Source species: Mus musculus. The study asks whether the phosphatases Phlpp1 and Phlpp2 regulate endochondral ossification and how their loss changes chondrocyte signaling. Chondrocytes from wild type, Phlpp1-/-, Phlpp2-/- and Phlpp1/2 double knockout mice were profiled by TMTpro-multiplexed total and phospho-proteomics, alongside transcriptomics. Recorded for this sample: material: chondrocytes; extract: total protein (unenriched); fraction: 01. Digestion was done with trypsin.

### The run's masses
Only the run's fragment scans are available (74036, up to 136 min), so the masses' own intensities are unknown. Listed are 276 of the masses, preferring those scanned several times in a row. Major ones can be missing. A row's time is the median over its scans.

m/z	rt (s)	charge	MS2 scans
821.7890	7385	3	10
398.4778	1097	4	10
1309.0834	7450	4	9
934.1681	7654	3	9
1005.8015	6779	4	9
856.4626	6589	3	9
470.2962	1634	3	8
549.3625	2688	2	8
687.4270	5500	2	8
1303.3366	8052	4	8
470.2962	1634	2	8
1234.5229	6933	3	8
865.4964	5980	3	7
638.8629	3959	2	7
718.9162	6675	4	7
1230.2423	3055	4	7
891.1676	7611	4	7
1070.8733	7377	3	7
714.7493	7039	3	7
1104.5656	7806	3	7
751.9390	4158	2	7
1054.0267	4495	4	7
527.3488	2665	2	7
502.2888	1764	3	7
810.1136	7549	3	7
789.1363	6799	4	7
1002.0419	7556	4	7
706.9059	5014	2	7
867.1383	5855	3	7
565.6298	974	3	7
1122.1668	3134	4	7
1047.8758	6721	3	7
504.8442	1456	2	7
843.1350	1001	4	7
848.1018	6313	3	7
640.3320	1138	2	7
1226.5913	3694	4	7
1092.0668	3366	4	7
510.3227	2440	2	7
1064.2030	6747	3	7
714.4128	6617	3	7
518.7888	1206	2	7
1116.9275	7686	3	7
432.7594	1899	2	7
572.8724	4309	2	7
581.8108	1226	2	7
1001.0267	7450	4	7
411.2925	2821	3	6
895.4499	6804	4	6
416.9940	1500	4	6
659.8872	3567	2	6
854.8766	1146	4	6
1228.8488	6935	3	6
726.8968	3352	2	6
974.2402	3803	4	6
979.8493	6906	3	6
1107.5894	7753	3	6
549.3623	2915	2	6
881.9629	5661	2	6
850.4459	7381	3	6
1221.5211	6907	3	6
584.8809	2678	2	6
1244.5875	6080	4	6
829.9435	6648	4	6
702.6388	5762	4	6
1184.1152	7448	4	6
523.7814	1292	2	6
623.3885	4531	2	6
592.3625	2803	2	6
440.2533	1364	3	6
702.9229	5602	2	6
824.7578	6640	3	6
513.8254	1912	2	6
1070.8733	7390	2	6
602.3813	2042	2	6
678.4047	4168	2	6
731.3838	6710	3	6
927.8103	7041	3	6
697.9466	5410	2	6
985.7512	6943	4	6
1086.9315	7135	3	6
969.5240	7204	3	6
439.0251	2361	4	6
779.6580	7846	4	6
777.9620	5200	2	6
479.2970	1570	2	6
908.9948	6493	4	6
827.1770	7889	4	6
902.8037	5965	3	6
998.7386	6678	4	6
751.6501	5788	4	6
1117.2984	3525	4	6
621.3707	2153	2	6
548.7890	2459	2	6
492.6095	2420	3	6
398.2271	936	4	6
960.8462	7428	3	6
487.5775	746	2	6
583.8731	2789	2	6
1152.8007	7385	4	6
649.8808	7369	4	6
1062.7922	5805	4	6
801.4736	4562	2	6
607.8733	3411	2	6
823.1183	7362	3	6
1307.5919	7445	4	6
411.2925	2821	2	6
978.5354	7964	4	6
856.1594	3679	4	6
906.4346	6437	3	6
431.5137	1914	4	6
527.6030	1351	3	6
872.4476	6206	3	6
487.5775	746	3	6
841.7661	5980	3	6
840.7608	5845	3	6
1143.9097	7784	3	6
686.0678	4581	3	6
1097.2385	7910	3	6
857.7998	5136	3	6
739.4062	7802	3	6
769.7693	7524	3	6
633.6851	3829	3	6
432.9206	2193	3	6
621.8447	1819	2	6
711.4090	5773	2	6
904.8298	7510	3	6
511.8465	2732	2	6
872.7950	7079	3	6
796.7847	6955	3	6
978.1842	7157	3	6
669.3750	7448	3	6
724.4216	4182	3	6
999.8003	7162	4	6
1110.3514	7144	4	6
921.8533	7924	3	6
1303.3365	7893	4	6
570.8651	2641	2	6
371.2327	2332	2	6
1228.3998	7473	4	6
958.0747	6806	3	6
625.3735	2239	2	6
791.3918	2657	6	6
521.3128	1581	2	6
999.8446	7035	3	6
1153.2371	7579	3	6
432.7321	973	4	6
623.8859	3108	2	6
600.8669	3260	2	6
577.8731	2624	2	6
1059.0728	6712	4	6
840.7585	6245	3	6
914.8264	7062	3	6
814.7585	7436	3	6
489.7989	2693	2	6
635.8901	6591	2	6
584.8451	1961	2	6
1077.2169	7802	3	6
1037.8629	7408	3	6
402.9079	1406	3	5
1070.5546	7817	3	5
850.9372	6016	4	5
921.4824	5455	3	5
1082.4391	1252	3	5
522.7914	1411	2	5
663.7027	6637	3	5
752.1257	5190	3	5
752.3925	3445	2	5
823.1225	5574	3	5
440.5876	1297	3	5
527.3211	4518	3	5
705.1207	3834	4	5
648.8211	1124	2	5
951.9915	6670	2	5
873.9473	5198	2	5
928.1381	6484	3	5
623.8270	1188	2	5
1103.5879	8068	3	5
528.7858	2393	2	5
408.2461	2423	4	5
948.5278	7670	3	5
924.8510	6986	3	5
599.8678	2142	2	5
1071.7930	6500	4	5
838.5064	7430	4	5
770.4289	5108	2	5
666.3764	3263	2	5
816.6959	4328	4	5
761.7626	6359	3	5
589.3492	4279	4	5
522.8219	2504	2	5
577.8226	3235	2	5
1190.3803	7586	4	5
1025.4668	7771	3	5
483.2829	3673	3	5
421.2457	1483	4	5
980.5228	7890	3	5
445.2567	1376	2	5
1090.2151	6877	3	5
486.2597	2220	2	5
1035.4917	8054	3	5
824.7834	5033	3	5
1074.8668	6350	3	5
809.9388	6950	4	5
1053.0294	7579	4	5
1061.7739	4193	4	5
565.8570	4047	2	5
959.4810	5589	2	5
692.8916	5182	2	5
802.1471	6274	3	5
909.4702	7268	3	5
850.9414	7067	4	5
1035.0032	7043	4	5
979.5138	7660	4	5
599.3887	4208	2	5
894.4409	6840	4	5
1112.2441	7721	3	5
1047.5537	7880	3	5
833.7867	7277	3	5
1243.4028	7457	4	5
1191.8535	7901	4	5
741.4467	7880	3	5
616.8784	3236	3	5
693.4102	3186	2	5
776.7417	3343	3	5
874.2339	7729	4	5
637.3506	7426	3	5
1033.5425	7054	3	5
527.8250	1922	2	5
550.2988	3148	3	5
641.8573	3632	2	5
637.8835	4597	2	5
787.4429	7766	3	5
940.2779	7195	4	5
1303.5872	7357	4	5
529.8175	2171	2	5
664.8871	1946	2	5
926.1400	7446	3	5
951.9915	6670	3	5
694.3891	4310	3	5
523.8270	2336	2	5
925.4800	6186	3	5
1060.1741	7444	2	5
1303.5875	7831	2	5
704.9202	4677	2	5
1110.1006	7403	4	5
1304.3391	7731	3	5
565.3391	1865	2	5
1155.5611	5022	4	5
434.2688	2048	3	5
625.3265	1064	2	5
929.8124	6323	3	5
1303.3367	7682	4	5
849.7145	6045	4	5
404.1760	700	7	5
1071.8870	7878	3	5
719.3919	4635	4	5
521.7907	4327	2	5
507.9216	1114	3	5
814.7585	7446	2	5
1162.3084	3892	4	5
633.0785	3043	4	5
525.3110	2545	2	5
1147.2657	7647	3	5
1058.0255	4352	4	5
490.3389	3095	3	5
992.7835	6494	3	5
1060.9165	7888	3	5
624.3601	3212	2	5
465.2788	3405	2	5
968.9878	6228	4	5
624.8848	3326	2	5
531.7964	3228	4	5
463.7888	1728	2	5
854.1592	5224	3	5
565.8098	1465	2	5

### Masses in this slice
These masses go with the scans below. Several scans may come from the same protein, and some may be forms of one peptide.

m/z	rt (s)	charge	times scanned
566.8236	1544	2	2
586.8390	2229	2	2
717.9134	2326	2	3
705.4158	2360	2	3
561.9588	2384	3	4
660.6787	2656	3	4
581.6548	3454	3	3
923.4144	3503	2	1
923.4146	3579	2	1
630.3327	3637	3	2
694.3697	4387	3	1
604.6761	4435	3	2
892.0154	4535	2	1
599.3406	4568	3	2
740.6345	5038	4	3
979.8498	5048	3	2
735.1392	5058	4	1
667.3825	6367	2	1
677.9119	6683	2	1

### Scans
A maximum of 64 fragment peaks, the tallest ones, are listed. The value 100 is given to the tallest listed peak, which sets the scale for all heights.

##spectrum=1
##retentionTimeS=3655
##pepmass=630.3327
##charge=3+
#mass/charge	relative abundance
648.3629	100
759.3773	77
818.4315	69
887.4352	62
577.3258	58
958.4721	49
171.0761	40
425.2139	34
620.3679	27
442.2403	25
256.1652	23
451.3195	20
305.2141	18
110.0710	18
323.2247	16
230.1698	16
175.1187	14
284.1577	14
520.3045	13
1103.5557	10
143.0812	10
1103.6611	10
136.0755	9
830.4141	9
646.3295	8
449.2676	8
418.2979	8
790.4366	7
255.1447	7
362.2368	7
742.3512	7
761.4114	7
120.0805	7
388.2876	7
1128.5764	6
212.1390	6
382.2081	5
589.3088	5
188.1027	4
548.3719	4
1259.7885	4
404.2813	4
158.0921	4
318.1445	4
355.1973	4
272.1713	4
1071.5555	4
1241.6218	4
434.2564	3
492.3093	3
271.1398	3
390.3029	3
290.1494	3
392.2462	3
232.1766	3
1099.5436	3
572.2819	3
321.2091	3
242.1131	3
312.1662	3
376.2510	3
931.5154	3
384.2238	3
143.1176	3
Marked peaks:
m/z 175.12: y1
m/z 272.17: y2
m/z 442.24: y4
m/z 589.31: y5
m/z 646.33: y6
m/z 759.38: y7
m/z 830.41: y8
m/z 887.44: y9
m/z 958.47: y10
m/z 1071.56: y11
m/z 1128.58: y12
m/z 1241.62: y13
m/z 362.24: b1
m/z 449.27: b2
m/z 520.30: b3
m/z 577.33: b4
m/z 648.36: b5
m/z 761.41: b6
m/z 818.43: b7
m/z 931.52: b8
m/z 158.09: y1-NH3
m/z 255.14: y2-NH3
m/z 312.17: y3-NH3
m/z 425.21: y4-NH3
m/z 572.28: y5-NH3
m/z 742.35: y7-NH3
m/z 492.31: a3
m/z 620.37: a5
m/z 790.44: a7
m/z 143.08: int P[+15.9949]G-CO
m/z 171.08: int P[+15.9949]G
m/z 242.11: int GAP[+15.9949]
m/z 284.16: int P[+15.9949]GI
m/z 318.14: int P[+15.9949]GF
m/z 355.20: int AP[+15.9949]GI
m/z 120.08: F immonium
m/z 305.21: intact tag
Putative peptide: [+304.2071]-GSAGAP[+15.9949]GIAGAP[+15.9949]GFP[+15.9949]GPR
Estimated probability: 0.75
Also possible: none found
From: Collagen alpha-1(II) chain (Col2a1, P28481), if the peptide is right

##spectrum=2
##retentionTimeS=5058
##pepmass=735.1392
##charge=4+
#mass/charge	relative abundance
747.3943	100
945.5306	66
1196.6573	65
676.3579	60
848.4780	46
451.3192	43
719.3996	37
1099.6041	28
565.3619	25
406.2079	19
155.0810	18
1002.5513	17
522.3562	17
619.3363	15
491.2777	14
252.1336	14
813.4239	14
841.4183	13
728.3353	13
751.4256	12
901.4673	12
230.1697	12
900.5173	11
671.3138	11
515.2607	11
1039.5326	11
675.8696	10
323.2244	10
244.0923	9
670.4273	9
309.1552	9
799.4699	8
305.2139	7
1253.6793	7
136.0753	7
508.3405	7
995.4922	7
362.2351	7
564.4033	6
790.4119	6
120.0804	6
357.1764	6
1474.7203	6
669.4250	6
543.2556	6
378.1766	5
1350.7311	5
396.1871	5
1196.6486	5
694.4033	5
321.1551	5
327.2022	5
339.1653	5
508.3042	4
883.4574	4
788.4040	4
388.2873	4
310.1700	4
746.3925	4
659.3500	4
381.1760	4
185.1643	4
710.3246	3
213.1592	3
Marked peaks:
m/z 451.32: y1
m/z 508.34: y2
m/z 565.36: y3
m/z 694.40: y4
m/z 751.43: y5
m/z 848.48: y6
m/z 945.53: y7
m/z 1002.55: y8
m/z 1099.60: y9
m/z 1196.66: y10
m/z 1253.68: y11
m/z 1350.73: y12
m/z 675.87: y12++
m/z 362.24: b1
m/z 491.28: b2
m/z 619.34: b3
m/z 676.36: b4
m/z 747.39: b5
m/z 901.47: b7
m/z 1474.72: b13
m/z 883.46: b7-H2O
m/z 719.40: a5
m/z 155.08: int PG
m/z 244.09: int GEG
m/z 252.13: int PGP
m/z 309.16: int GPPG
m/z 339.17: int PGPS
m/z 381.18: int PPGE
m/z 396.19: int PGPSG
m/z 406.21: int PGPPG
m/z 543.26: int PGPSGF
m/z 120.08: F immonium
m/z 305.21: intact tag
Putative peptide: [+304.2071]-GEQGAPGPSGFQGLPGPPGPPGEGGK[+304.2071]
Estimated probability: 0.99
Also possible: none found
From: Collagen alpha-1(II) chain (Col2a1, P28481)

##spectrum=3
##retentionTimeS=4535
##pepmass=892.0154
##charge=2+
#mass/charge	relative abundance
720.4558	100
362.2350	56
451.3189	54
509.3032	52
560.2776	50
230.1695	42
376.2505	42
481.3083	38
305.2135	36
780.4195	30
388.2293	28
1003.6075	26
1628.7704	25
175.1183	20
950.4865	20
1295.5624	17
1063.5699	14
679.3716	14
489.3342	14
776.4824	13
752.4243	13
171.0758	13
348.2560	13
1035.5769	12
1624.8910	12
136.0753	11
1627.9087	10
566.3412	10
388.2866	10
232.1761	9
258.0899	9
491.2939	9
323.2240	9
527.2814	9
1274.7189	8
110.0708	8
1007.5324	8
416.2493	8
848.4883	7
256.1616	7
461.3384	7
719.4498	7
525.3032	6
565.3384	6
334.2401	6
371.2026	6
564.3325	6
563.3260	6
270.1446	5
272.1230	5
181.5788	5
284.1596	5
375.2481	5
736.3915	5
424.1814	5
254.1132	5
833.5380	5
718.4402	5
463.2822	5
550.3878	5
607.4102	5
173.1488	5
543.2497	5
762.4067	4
Marked peaks:
m/z 451.32: y1
m/z 550.39: y2
m/z 607.41: y3
m/z 720.46: y4
m/z 833.54: y5
m/z 1003.61: y7
m/z 1274.72: y10
m/z 362.24: b1
m/z 509.30: b2
m/z 679.37: b4
m/z 780.42: b5
m/z 950.49: b7
m/z 1063.57: b8
m/z 491.29: b2-H2O
m/z 762.41: b5-H2O
m/z 334.24: a1
m/z 481.31: a2
m/z 752.42: a5
m/z 1035.58: a8
m/z 171.08: int P[+15.9949]G
m/z 254.11: int P[+15.9949]GT-H2O
m/z 270.14: int P[+15.9949]GV
m/z 272.12: int P[+15.9949]GT
m/z 284.16: int P[+15.9949]GL
m/z 305.21: intact tag
Putative peptide: [+304.2071]-GFP[+15.9949]GTP[+15.9949]GLP[+15.9949]GVK[+304.2071]
Estimated probability: 0.75
Also possible: none found
From: Collagen alpha-1(II) chain (Col2a1, P28481), if the peptide is right

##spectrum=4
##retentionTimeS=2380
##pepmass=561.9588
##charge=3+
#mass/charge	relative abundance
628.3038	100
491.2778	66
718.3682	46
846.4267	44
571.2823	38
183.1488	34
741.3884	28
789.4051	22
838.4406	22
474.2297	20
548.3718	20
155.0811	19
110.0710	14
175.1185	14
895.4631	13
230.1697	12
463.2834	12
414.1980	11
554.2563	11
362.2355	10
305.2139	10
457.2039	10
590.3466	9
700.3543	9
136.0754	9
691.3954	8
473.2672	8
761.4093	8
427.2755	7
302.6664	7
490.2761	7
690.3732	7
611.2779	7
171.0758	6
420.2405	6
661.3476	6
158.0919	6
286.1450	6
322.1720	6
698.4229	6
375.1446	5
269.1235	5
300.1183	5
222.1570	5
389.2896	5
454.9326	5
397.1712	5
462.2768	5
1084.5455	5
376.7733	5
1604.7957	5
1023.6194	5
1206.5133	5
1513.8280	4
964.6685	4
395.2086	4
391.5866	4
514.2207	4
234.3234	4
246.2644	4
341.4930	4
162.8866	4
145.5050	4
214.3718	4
Marked peaks:
m/z 175.12: y1
m/z 474.23: y4
m/z 571.28: y5
m/z 286.15: y5++
m/z 628.30: y6
m/z 741.39: y7
m/z 838.44: y8
m/z 895.46: y9
m/z 362.24: b1
m/z 491.28: b2
m/z 661.35: b4
m/z 718.37: b5
m/z 789.41: b6
m/z 846.43: b7
m/z 158.09: y1-NH3
m/z 457.20: y4-NH3
m/z 554.26: y5-NH3
m/z 611.28: y6-NH3
m/z 473.27: b2-H2O
m/z 700.35: b5-H2O
m/z 463.28: a2
m/z 690.37: a5
m/z 761.41: a6
m/z 155.08: int GP
m/z 171.08: int P[+15.9949]G
m/z 300.12: int EP[+15.9949]G
m/z 397.17: int PP[+15.9949]GE
m/z 305.21: intact tag
Putative peptide: [+304.2071]-GEP[+15.9949]GGAGPIGPP[+15.9949]GER
Estimated probability: 0.75
Also possible: none found
From: Collagen alpha-1(II) chain (Col2a1, P28481), if the peptide is right

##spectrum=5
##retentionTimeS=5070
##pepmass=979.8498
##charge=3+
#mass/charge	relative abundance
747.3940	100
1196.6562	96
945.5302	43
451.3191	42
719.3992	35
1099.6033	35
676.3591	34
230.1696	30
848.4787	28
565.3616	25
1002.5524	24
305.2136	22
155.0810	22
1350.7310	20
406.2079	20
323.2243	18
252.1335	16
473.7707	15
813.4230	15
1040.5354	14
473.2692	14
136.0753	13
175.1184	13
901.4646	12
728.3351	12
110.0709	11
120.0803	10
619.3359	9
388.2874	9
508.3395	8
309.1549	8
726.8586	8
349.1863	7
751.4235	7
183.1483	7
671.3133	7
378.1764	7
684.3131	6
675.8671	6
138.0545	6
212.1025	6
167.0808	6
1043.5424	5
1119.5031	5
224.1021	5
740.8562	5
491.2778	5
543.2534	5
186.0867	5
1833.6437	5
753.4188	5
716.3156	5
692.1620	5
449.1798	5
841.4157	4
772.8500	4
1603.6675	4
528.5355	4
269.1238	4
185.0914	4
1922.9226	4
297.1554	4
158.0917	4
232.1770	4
The same neutral mass as scan 2, at another charge and at about the same time. Recurring here: scan 2's y5, y6, y7, y8, y9, y10, y12 and y12++.
Marked peaks:
m/z 451.32: y1
m/z 508.34: y2
m/z 565.36: y3
m/z 751.42: y5
m/z 848.48: y6
m/z 945.53: y7
m/z 473.27: y7++
m/z 1002.55: y8
m/z 1099.60: y9
m/z 1196.66: y10
m/z 1350.73: y12
m/z 675.87: y12++
m/z 491.28: b2
m/z 619.34: b3
m/z 676.36: b4
m/z 747.39: b5
m/z 901.46: b7
m/z 719.40: a5
m/z 155.08: int PG
m/z 158.09: int QG-CO
m/z 167.08: int PS-H2O
m/z 185.09: int PS
m/z 186.09: int QG
m/z 252.13: int PGP
m/z 309.15: int GPPG
m/z 349.19: int PGPP
m/z 406.21: int PGPPG
m/z 543.25: int PGPSGF
m/z 120.08: F immonium
m/z 305.21: intact tag
m/z 473.77: y7++ 13C
Putative peptide: [+304.2071]-GEQGAPGPSGFQGLPGPPGPPGEGGK[+304.2071]
Estimated probability: 0.99
Also possible: none found
From: Collagen alpha-1(II) chain (Col2a1, P28481)

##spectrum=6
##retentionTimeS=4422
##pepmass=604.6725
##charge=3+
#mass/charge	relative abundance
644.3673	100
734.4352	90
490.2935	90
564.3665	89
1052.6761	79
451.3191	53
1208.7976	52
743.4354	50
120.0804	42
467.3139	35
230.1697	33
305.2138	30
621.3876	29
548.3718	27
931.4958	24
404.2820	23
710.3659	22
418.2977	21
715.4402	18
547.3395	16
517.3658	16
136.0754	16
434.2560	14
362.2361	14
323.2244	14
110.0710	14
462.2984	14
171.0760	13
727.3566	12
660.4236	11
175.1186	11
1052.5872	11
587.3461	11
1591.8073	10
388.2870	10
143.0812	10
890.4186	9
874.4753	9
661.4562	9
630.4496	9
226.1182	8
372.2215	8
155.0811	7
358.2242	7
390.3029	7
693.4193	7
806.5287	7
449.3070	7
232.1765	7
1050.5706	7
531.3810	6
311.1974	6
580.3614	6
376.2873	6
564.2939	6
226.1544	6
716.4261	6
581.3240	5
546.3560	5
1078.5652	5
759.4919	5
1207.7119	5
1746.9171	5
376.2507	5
Marked peaks:
m/z 451.32: y1
m/z 564.37: y2
m/z 621.39: y3
m/z 311.20: y3++
m/z 734.44: y4
m/z 362.24: b1
m/z 490.29: b2
m/z 587.35: b3
m/z 644.37: b4
m/z 743.44: b5
m/z 874.48: b6
m/z 931.50: b7
m/z 1078.57: b8
m/z 546.36: y2-H2O
m/z 547.34: y2-NH3
m/z 716.43: y4-H2O
m/z 462.30: a2
m/z 715.44: a5
m/z 1050.57: a8
m/z 143.08: int P[+15.9949]G-CO
m/z 155.08: int PG
m/z 171.08: int P[+15.9949]G
m/z 226.12: int QP
m/z 120.08: F immonium
m/z 305.21: intact tag
Putative peptide: [+304.2071]-GQPGVMGFP[+15.9949]GP[+15.9949]K[+304.2071]
Estimated probability: 0.75
Also possible: none found
From: Collagen alpha-1(II) chain (Col2a1, P28481) (or a close relative), if the peptide is right

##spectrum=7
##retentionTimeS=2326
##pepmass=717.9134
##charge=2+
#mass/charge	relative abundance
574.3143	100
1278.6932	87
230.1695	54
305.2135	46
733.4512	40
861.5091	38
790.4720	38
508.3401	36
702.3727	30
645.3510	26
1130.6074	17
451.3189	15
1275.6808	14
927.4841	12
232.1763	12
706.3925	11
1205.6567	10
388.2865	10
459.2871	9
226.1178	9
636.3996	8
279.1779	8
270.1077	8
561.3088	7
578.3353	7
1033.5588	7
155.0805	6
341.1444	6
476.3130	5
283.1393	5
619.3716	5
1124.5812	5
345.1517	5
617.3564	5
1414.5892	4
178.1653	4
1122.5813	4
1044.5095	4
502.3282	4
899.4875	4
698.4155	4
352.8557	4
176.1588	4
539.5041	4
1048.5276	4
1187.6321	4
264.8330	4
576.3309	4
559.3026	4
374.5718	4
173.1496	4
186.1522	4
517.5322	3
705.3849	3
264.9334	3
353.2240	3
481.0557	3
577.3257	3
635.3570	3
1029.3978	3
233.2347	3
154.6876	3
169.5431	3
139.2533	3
Marked peaks:
m/z 451.32: y1
m/z 508.34: y2
m/z 636.40: y3
m/z 733.45: y4
m/z 790.47: y5
m/z 861.51: y6
m/z 1033.56: y8
m/z 459.29: b2
m/z 574.31: b3
m/z 645.35: b4
m/z 702.37: b5
m/z 927.48: b7
m/z 619.37: y3-NH3
m/z 617.36: a4
m/z 899.49: a7
m/z 155.08: int GP
m/z 226.12: int PQ
m/z 283.14: int GPQ
m/z 341.14: int DAGP
m/z 305.21: intact tag
Putative peptide: [+304.2071]-PGDAGPQGK[+304.2071]
Estimated probability: 0.99
Also possible: none found
From: Collagen alpha-1(II) chain (Col2a1, P28481)

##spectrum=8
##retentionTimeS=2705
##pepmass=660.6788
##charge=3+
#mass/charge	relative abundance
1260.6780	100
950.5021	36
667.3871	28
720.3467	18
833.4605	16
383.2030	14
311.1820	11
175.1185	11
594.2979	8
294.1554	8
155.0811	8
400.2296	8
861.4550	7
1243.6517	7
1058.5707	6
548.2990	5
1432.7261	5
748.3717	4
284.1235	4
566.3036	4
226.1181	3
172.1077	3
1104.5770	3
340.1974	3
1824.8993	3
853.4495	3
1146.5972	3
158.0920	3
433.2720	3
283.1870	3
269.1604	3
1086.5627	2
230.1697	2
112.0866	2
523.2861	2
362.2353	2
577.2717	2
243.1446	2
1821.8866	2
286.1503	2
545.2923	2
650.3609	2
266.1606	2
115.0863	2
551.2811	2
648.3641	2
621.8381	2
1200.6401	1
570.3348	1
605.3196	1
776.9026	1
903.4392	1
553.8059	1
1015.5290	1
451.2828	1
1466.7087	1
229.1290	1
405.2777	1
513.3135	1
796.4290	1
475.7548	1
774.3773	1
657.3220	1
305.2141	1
Marked peaks:
m/z 175.12: y1
m/z 400.23: y4
m/z 513.31: y5
m/z 570.33: y6
m/z 667.39: y7
m/z 796.43: y8
m/z 853.45: y9
m/z 950.50: y10
m/z 475.75: y10++
m/z 553.81: y11++
m/z 1260.68: y13
m/z 1432.73: y15
m/z 774.38: y16++
m/z 362.24: b1
m/z 433.27: b2
m/z 548.30: b3
m/z 605.32: b4
m/z 720.35: b5
m/z 657.32: b11++
m/z 158.09: y1-NH3
m/z 229.13: y2-NH3
m/z 286.15: y3-NH3
m/z 383.20: y4-NH3
m/z 650.36: y7-NH3
m/z 545.29: y11-NH3++
m/z 1146.60: y12-NH3
m/z 1243.65: y13-NH3
m/z 621.84: y13-H2O++
m/z 405.28: a2
m/z 155.08: int PG
m/z 226.12: int PGA
m/z 284.12: int PGE
m/z 311.18: int PGR
m/z 551.28: int PGEPGL
m/z 594.30: int PGRPGE
m/z 112.09: R-NH3 immonium
m/z 305.21: intact tag
Putative peptide: [+304.2071]-GAN[+0.9840]GDPGRPGEPGLPGAR
Estimated probability: 0.99
Also possible: none found
From: Collagen alpha-1(II) chain (Col2a1, P28481)

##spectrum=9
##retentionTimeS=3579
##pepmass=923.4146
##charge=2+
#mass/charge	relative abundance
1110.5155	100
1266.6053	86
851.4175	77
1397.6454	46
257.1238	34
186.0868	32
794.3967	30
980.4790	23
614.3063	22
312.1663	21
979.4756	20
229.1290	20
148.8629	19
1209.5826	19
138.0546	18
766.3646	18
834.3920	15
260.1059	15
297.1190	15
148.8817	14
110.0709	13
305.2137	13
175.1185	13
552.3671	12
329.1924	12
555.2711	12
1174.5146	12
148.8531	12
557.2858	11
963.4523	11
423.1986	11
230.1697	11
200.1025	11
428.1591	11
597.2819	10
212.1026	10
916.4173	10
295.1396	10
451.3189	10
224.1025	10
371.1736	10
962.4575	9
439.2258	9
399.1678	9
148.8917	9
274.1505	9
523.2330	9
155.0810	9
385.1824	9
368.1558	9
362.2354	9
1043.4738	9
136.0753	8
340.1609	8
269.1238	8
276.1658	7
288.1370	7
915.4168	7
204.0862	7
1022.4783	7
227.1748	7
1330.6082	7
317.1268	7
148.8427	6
Marked peaks:
m/z 175.12: y1
m/z 329.19: y3
m/z 557.29: y5
m/z 614.31: y6
m/z 915.42: y9
m/z 1043.47: y10
m/z 1174.51: y11
m/z 1330.61: y13
m/z 186.09: b3
m/z 257.12: b4
m/z 385.18: b5
m/z 312.17: y3-NH3
m/z 597.28: y6-NH3
m/z 794.40: y8-CH4SO
m/z 851.42: y9-CH4SO
m/z 979.48: y10-CH4SO
m/z 1110.52: y11-CH4SO
m/z 1209.58: y12-CH4SO
m/z 1266.61: y13-CH4SO
m/z 1397.65: y14-CH4SO
m/z 368.16: b5-NH3
m/z 229.13: a4
m/z 980.48: y10-CH4SO 13C
Putative peptide: AGGAQMGVMQGPM[+15.9949]GPMGPR
Estimated probability: 0.65
Also possible: AGGAQMGVMQGP[+15.9949]MGPMGPR (prob. 0.30)
From: Collagen alpha-1(II) chain (Col2a1, P28481)

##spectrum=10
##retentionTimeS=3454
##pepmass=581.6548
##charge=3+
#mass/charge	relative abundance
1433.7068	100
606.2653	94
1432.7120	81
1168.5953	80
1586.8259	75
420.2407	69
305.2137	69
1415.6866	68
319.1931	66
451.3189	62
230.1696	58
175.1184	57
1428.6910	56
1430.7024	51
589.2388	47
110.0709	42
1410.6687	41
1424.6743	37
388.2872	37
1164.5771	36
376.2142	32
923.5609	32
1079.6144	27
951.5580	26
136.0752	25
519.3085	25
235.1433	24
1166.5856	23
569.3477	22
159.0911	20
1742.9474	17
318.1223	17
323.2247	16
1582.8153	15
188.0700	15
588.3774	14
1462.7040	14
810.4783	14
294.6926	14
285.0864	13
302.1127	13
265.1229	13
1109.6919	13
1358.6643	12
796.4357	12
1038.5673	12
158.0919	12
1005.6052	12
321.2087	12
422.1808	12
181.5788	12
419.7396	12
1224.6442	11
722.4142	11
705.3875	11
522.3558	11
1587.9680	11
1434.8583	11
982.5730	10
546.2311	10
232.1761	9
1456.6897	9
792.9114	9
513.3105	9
Marked peaks:
m/z 175.12: y1
m/z 422.18: y3
m/z 606.27: y5
m/z 1038.57: y6
m/z 1224.64: y7
m/z 420.24: b1
m/z 519.31: b2
m/z 705.39: b3
m/z 569.35: b4++
m/z 158.09: y1-NH3
m/z 318.12: y2-NH3
m/z 589.24: y5-NH3
m/z 1742.95: parent
m/z 159.09: W immonium
m/z 305.21: intact tag
Putative peptide: [+304.2071]-DVWK[+304.2071]PSSC[+57.0215]R
Estimated probability: 0.99
Also possible: none found
From: Collagen alpha-1(II) chain (Col2a1, P28481)

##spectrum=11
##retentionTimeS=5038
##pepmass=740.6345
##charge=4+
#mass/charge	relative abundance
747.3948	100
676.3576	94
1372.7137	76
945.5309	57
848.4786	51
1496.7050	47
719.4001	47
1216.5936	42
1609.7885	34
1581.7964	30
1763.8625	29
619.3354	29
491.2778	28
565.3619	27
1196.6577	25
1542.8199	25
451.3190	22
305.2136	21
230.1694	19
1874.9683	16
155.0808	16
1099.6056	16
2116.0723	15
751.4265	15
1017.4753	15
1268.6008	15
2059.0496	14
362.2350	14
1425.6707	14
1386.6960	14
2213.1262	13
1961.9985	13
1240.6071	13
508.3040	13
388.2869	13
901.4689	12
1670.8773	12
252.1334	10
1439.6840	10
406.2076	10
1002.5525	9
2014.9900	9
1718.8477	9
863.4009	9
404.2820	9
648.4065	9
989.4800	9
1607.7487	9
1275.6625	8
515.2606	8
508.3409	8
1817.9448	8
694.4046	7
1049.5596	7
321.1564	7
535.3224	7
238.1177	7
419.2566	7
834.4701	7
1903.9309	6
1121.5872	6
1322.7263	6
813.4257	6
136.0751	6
Marked peaks: -
Putative peptide: none found

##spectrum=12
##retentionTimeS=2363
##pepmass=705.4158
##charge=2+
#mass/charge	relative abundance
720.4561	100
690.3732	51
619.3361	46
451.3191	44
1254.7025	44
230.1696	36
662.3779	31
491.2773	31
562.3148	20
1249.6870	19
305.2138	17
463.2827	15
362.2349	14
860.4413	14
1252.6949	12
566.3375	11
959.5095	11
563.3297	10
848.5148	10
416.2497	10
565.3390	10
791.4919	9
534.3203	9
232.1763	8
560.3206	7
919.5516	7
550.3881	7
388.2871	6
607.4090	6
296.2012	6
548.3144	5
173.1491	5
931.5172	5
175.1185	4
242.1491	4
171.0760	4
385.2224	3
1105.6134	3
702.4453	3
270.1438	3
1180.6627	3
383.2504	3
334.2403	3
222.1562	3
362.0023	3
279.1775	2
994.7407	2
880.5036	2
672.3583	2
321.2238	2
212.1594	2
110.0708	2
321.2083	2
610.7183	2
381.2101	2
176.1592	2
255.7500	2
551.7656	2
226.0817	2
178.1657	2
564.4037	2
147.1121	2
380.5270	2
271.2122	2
Marked peaks:
m/z 451.32: y1
m/z 550.39: y2
m/z 607.41: y3
m/z 720.46: y4
m/z 791.49: y5
m/z 848.51: y6
m/z 919.55: y7
m/z 362.23: b1
m/z 491.28: b2
m/z 562.31: b3
m/z 619.34: b4
m/z 690.37: b5
m/z 860.44: b7
m/z 959.51: b8
m/z 702.45: y4-H2O
m/z 416.25: y6-NH3++
m/z 672.36: b5-H2O
m/z 334.24: a1
m/z 463.28: a2
m/z 534.32: a3
m/z 662.38: a5
m/z 931.52: a8
m/z 171.08: int P[+15.9949]G
m/z 270.14: int P[+15.9949]GV
m/z 305.21: intact tag
Putative peptide: [+304.2071]-GEAGAP[+15.9949]GVK[+304.2071]
Estimated probability: 0.90
Also possible: none found
From: Collagen alpha-1(II) chain (Col2a1, P28481)

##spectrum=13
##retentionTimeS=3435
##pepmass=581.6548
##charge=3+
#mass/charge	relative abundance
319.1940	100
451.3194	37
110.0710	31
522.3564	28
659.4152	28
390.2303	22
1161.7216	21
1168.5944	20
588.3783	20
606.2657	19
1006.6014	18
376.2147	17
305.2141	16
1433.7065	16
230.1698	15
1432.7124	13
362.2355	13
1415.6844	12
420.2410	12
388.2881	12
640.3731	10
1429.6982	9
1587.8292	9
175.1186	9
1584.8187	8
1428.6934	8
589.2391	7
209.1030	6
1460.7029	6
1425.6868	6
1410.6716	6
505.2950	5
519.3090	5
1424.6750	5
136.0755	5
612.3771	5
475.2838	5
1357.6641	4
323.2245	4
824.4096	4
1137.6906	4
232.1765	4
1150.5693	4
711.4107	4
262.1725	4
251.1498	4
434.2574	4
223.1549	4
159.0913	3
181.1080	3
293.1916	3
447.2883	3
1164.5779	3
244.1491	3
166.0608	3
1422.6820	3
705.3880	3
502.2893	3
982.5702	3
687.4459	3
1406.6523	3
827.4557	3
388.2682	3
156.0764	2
The same precursor as scan 10 and at about the same time. The peaks in common include that scan's b1, b2, b3, y1 and y5.
Marked peaks:
m/z 175.12: y1
m/z 606.27: y5
m/z 420.24: b1
m/z 519.31: b2
m/z 705.39: b3
m/z 1137.69: b4
m/z 589.24: y5-NH3
m/z 159.09: W immonium
m/z 305.21: intact tag
Putative peptide: [+304.2071]-DVWK[+304.2071]PSSC[+57.0215]R
Estimated probability: 0.90
Also possible: none found
From: Collagen alpha-1(II) chain (Col2a1, P28481)

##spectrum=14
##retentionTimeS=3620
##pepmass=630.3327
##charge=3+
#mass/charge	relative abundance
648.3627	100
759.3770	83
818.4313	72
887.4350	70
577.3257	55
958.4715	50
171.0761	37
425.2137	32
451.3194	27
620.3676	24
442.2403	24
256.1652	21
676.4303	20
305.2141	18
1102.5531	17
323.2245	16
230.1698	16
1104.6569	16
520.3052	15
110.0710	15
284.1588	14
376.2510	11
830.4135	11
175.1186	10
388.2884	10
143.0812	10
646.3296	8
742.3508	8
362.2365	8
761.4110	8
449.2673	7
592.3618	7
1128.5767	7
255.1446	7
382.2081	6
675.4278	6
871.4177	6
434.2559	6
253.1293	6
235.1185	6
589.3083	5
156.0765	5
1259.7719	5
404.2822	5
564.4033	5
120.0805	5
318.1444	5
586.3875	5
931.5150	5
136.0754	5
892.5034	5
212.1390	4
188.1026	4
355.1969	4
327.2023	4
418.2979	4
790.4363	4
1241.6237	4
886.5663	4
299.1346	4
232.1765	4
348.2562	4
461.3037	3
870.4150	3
Marked peaks:
m/z 175.12: y1
m/z 442.24: y4
m/z 589.31: y5
m/z 646.33: y6
m/z 759.38: y7
m/z 830.41: y8
m/z 887.44: y9
m/z 958.47: y10
m/z 1128.58: y12
m/z 1241.62: y13
m/z 362.24: b1
m/z 449.27: b2
m/z 520.31: b3
m/z 577.33: b4
m/z 648.36: b5
m/z 761.41: b6
m/z 818.43: b7
m/z 931.52: b8
m/z 255.14: y2-NH3
m/z 425.21: y4-NH3
m/z 742.35: y7-NH3
m/z 870.42: y9-NH3
m/z 620.37: a5
m/z 790.44: a7
m/z 143.08: int P[+15.9949]G-CO
m/z 171.08: int P[+15.9949]G
m/z 284.16: int P[+15.9949]GI
m/z 299.13: int GAP[+15.9949]G
m/z 318.14: int P[+15.9949]GF
m/z 355.20: int AP[+15.9949]GI
m/z 120.08: F immonium
m/z 305.21: intact tag
Putative peptide: [+304.2071]-GSAGAP[+15.9949]GIAGAP[+15.9949]GFP[+15.9949]GPR
Estimated probability: 0.75
Also possible: none found
From: Collagen alpha-1(II) chain (Col2a1, P28481), if the peptide is right

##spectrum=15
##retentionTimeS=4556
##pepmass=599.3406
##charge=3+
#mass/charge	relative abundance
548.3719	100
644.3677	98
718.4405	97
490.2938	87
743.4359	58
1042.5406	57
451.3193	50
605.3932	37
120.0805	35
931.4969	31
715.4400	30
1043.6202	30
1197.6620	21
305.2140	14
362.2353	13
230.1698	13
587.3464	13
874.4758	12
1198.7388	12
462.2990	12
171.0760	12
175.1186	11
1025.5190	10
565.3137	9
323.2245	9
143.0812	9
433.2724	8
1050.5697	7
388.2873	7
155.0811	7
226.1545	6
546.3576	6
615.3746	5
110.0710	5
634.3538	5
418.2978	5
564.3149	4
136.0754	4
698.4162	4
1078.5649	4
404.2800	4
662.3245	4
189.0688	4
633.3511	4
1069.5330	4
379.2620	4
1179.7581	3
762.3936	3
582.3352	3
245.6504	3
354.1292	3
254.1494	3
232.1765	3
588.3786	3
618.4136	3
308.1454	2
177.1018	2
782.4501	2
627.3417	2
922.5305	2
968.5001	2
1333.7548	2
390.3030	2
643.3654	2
Marked peaks:
m/z 451.32: y1
m/z 548.37: y2
m/z 605.39: y3
m/z 718.44: y4
m/z 922.53: y6
m/z 362.24: b1
m/z 490.29: b2
m/z 587.35: b3
m/z 644.37: b4
m/z 743.44: b5
m/z 874.48: b6
m/z 931.50: b7
m/z 1078.56: b8
m/z 627.34: b4-NH3
m/z 462.30: a2
m/z 715.44: a5
m/z 1050.57: a8
m/z 143.08: int P[+15.9949]G-CO
m/z 155.08: int PG
m/z 171.08: int P[+15.9949]G
m/z 189.07: int MG
m/z 254.15: int PGV
m/z 120.08: F immonium
m/z 305.21: intact tag
Putative peptide: [+304.2071]-GQPGVMGFP[+15.9949]GPK[+304.2071]
Estimated probability: 0.90
Also possible: none found
From: Collagen alpha-1(II) chain (Col2a1, P28481) (or a close relative)

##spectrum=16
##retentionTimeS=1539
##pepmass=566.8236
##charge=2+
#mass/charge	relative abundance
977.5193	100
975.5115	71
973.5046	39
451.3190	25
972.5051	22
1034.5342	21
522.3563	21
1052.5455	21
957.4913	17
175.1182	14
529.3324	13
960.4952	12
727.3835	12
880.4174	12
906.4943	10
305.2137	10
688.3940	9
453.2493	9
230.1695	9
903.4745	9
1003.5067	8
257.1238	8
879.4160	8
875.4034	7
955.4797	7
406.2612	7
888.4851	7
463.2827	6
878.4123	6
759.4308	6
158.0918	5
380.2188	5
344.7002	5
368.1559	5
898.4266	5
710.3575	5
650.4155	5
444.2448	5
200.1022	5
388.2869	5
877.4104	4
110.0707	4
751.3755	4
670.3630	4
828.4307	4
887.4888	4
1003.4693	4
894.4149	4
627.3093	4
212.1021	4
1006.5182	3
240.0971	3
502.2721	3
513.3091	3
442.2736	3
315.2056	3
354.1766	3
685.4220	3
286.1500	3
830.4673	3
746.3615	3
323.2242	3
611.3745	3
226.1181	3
Marked peaks:
m/z 175.12: y1
m/z 502.27: y6
m/z 670.36: y8
m/z 727.38: y9
m/z 406.26: b1
m/z 463.28: b2
m/z 688.39: b5
m/z 759.43: b6
m/z 830.47: b7
m/z 887.49: b8
m/z 158.09: y1-NH3
m/z 286.15: y3-NH3
m/z 710.36: y9-NH3
m/z 305.21: intact tag
Putative peptide: [+304.2071]-TGPAGAAGAR
Estimated probability: 0.90
Also possible: none found
From: Collagen alpha-1(II) chain (Col2a1, P28481)

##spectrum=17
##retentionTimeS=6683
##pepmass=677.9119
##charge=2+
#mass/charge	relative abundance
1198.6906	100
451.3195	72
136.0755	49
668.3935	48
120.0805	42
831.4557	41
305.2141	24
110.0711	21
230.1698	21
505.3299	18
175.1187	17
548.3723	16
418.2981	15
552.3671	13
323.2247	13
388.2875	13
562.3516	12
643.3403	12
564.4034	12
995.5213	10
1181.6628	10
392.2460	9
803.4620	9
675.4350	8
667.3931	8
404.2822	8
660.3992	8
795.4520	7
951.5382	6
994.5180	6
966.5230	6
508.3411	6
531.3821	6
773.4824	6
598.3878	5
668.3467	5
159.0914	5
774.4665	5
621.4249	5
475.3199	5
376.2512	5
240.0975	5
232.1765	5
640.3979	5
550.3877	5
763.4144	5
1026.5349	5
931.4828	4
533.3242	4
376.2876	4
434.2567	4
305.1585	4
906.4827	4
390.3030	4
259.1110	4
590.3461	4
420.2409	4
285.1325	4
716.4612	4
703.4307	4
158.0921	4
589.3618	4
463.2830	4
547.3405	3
Marked peaks:
m/z 175.12: y1
m/z 951.54: y8
m/z 404.28: b1
m/z 475.32: b2
m/z 589.36: b3
m/z 660.40: b4
m/z 773.48: b5
m/z 158.09: y1-NH3
m/z 305.16: y2-NH3
m/z 376.29: a1
m/z 120.08: F immonium
m/z 305.21: intact tag
Putative peptide: [+304.2071]-VANAILFFR
Estimated probability: 0.70
Also possible: none found
From: Thioredoxin-related transmembrane protein 2 (Tmx2, Q9D710), if the peptide is right

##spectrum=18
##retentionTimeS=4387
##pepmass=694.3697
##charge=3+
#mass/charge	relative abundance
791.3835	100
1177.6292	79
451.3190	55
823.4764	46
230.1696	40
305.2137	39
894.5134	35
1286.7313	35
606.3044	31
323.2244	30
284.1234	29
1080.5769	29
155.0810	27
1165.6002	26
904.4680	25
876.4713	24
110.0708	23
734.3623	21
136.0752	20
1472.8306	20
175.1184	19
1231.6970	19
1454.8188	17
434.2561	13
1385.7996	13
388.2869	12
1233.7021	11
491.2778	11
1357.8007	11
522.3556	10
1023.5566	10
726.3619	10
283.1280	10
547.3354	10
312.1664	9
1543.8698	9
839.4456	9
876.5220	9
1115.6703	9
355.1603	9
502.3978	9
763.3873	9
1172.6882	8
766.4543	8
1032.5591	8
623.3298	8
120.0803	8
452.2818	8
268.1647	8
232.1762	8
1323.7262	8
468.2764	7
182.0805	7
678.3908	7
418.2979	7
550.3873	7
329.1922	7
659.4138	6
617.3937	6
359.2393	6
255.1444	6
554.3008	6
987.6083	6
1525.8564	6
Marked peaks:
m/z 175.12: y1
m/z 329.19: y3
m/z 766.45: y8
m/z 823.48: y9
m/z 894.51: y10
m/z 1023.56: y11
m/z 1080.58: y12
m/z 1177.63: y13
m/z 434.26: b1
m/z 491.28: b2
m/z 606.30: b3
m/z 734.36: b4
m/z 791.38: b5
m/z 904.47: b6
m/z 255.14: y2-NH3
m/z 312.17: y3-NH3
m/z 678.39: y7-NH3
m/z 763.39: a5
m/z 876.47: a6
m/z 155.08: int PG
m/z 268.16: int GIP
m/z 284.12: int PGE
m/z 355.16: int PGEA
m/z 305.21: intact tag
Putative peptide: [+304.2071]-Q[+0.9840]GDQGIPGEAGAPGLVGPR
Estimated probability: 0.99
Also possible: none found
From: Collagen alpha-1(II) chain (Col2a1, P28481)

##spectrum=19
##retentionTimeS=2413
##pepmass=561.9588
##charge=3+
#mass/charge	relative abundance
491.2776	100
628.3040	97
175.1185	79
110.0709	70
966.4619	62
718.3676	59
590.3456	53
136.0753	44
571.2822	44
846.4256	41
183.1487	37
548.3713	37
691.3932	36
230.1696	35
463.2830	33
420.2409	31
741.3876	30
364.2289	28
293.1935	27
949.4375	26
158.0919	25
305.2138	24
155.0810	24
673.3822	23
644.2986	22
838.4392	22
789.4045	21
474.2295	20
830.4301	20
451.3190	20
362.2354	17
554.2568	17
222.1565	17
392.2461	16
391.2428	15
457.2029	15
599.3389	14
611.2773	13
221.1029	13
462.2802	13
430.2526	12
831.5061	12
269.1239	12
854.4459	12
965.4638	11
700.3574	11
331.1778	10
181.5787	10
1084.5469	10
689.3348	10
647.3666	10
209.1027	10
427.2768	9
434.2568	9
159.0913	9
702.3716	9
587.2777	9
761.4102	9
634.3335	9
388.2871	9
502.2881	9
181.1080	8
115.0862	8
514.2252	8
Marked peaks:
m/z 175.12: y1
m/z 474.23: y4
m/z 571.28: y5
m/z 628.30: y6
m/z 741.39: y7
m/z 838.44: y8
m/z 362.24: b1
m/z 491.28: b2
m/z 718.37: b5
m/z 789.40: b6
m/z 846.43: b7
m/z 158.09: y1-NH3
m/z 457.20: y4-NH3
m/z 554.26: y5-NH3
m/z 611.28: y6-NH3
m/z 700.36: b5-H2O
m/z 463.28: a2
m/z 761.41: a6
m/z 155.08: int GP
m/z 305.21: intact tag
Putative peptide: [+304.2071]-GEP[+15.9949]GGAGPIGPP[+15.9949]GER
Estimated probability: 0.75
Also possible: none found
From: Collagen alpha-1(II) chain (Col2a1, P28481), if the peptide is right

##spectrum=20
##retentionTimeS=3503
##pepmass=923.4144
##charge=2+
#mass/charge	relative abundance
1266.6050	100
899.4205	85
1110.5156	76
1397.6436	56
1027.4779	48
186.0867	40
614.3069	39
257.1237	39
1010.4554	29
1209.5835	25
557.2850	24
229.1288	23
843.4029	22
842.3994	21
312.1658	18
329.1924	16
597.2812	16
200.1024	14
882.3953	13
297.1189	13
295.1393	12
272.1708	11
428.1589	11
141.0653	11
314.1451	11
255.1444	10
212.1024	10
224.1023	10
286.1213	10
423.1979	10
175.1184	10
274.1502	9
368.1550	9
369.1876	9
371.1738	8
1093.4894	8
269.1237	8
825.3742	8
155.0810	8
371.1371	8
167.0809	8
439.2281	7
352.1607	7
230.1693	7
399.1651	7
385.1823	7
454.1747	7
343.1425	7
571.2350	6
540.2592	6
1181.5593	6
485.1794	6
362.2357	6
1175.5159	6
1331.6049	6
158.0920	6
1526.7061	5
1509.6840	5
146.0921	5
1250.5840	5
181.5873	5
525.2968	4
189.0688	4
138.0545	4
Marked peaks:
m/z 175.12: y1
m/z 272.17: y2
m/z 329.19: y3
m/z 557.29: y5
m/z 614.31: y6
m/z 842.40: y8
m/z 899.42: y9
m/z 1027.48: y10
m/z 186.09: b3
m/z 257.12: b4
m/z 385.18: b5
m/z 255.14: y2-NH3
m/z 312.17: y3-NH3
m/z 540.26: y5-NH3
m/z 597.28: y6-NH3
m/z 825.37: y8-NH3
m/z 882.40: y9-NH3
m/z 1010.46: y10-NH3
m/z 1397.64: y14-CH4SO
m/z 368.16: b5-NH3
m/z 158.09: a3
m/z 229.13: a4
m/z 155.08: int GP
m/z 189.07: int MG
m/z 200.10: int AQ
m/z 286.12: int GPM
m/z 314.15: int GGAQ
m/z 343.14: int GPMG
m/z 571.24: int PMGPMG
m/z 843.40: y8 13C
Putative peptide: AGGAQM[+15.9949]GVMQGPMGPMGPR
Estimated probability: 0.70
Also possible: AGGAQMGVM[+15.9949]QGPMGPMGPR (prob. 0.30)
From: Collagen alpha-1(II) chain (Col2a1, P28481)

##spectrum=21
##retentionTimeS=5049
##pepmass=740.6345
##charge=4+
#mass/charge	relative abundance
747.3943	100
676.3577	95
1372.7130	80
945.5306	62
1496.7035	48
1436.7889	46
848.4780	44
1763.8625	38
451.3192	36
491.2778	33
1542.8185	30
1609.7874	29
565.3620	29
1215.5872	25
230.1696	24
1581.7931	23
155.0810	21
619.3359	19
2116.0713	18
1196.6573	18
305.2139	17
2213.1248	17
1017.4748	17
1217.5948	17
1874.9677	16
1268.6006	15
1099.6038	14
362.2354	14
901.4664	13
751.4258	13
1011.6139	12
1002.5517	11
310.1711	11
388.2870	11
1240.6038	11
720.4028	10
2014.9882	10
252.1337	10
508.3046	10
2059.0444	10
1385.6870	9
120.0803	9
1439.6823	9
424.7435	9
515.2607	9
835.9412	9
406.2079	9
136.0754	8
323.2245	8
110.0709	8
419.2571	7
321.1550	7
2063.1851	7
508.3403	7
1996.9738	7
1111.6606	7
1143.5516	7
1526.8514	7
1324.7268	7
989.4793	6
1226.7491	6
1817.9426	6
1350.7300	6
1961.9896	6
Marked peaks: -
Putative peptide: no peptide assigned

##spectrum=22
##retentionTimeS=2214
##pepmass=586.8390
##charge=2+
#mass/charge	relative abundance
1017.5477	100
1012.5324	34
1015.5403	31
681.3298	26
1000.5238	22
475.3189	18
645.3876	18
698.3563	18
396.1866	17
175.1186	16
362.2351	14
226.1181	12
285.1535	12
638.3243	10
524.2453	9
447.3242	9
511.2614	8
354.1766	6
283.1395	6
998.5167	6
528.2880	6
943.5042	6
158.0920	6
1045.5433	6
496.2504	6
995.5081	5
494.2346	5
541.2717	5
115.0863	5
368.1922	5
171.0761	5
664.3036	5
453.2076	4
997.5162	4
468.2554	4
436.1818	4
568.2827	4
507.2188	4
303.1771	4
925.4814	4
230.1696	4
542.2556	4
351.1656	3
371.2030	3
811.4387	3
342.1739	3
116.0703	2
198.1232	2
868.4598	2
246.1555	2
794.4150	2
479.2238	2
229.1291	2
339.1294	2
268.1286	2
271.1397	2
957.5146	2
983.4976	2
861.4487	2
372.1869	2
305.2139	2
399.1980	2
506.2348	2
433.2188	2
Marked peaks:
m/z 175.12: y1
m/z 246.16: y2
m/z 303.18: y3
m/z 528.29: y5
m/z 698.36: y7
m/z 811.44: y8
m/z 362.24: b1
m/z 475.32: b2
m/z 645.39: b4
m/z 158.09: y1-NH3
m/z 229.13: y2-NH3
m/z 511.26: y5-NH3
m/z 568.28: y6-NH3
m/z 681.33: y7-NH3
m/z 794.42: y8-NH3
m/z 447.32: a2
m/z 268.13: int P[+15.9949]GP
m/z 283.14: int GPQ
m/z 354.18: int PQGA
m/z 396.19: int P[+15.9949]GPQ
m/z 453.21: int P[+15.9949]GPQG
m/z 524.25: int P[+15.9949]GPQGA
m/z 305.21: intact tag
Putative peptide: [+304.2071]-GLP[+15.9949]GPQGAR
Estimated probability: 0.75
Also possible: none found
From: Collagen alpha-1(II) chain (Col2a1, P28481), if the peptide is right

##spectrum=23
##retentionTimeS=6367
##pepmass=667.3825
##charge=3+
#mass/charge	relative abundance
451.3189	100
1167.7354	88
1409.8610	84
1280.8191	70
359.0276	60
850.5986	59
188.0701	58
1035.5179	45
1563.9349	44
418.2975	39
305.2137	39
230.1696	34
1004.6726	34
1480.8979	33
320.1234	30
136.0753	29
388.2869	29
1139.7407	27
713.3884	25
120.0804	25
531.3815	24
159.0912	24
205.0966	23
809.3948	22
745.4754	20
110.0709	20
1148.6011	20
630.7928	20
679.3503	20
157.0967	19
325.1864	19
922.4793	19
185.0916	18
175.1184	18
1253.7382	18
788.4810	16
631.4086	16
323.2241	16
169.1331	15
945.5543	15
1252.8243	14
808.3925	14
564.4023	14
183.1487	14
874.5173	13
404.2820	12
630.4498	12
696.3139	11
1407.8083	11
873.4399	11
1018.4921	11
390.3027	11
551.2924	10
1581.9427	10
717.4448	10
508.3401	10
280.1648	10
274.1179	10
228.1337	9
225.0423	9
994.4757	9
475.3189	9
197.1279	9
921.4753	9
Marked peaks:
m/z 205.10: y1
m/z 320.12: y2
m/z 418.30: b1
m/z 850.60: b2
m/z 1004.67: b4
m/z 1167.74: b5
m/z 1280.82: b6
m/z 1409.86: b7
m/z 1480.90: b8
m/z 1581.94: b9
m/z 1563.93: b9-H2O
m/z 390.30: a1
m/z 1139.74: a5
m/z 1252.82: a6
m/z 136.08: Y immonium
m/z 159.09: W immonium
m/z 305.21: intact tag
Putative peptide: [+304.2071]-LK[+304.2071]PGYLEATVDW
Estimated probability: 0.99
Also possible: none found
From: Inorganic pyrophosphatase (Ppa1, Q9D819)

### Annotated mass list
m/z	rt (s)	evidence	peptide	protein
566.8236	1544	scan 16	[+304.2071]-TGPAGAAGAR	Col2a1
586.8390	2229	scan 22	[+304.2071]-GLP[+15.9949]GPQGAR (uncertain)	Col2a1, if the peptide is right
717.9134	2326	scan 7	[+304.2071]-PGDAGPQGK[+304.2071]	Col2a1
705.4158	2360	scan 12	[+304.2071]-GEAGAP[+15.9949]GVK[+304.2071]	Col2a1
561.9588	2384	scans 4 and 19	[+304.2071]-GEP[+15.9949]GGAGPIGPP[+15.9949]GER (uncertain)	Col2a1, if the peptide is right
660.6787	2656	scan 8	[+304.2071]-GAN[+0.9840]GDPGRPGEPGLPGAR	Col2a1
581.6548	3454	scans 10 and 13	[+304.2071]-DVWK[+304.2071]PSSC[+57.0215]R	Col2a1
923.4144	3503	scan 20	AGGAQM[+15.9949]GVMQGPMGPMGPR (site uncertain)	Col2a1
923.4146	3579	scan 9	AGGAQMGVMQGPM[+15.9949]GPMGPR (site uncertain)	Col2a1
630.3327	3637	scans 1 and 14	[+304.2071]-GSAGAP[+15.9949]GIAGAP[+15.9949]GFP[+15.9949]GPR (uncertain)	Col2a1, if the peptide is right
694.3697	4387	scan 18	[+304.2071]-Q[+0.9840]GDQGIPGEAGAPGLVGPR	Col2a1
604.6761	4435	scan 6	[+304.2071]-GQPGVMGFP[+15.9949]GP[+15.9949]K[+304.2071] (uncertain)	Col2a1 (or a close relative), if the peptide is right
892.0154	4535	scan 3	[+304.2071]-GFP[+15.9949]GTP[+15.9949]GLP[+15.9949]GVK[+304.2071] (uncertain)	Col2a1, if the peptide is right
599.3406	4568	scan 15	[+304.2071]-GQPGVMGFP[+15.9949]GPK[+304.2071]	Col2a1 (or a close relative)
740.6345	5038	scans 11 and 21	unknown	-
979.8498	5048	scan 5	[+304.2071]-GEQGAPGPSGFQGLPGPPGPPGEGGK[+304.2071]	Col2a1
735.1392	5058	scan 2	[+304.2071]-GEQGAPGPSGFQGLPGPPGPPGEGGK[+304.2071]	Col2a1
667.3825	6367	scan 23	[+304.2071]-LK[+304.2071]PGYLEATVDW	Ppa1
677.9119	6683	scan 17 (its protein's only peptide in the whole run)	[+304.2071]-VANAILFFR (uncertain)	Tmx2, if the peptide is right (rests on one peptide)

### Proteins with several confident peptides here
- Scans 2, 5, 7, 8, 9, 10, 12, 13, 15, 16, 18 and 20: 9 peptides of Collagen alpha-1(II) chain (Col2a1, P28481). These scans cover residues 45-53, 191-209, 300-308, 335-344, 543-560, 566-574, 597-608 and 654-698 of its 1487 residues. 1 of the peptides could also come from a close relative. Scans 1, 3, 4, 6, 14, 19 and 22 may belong here too.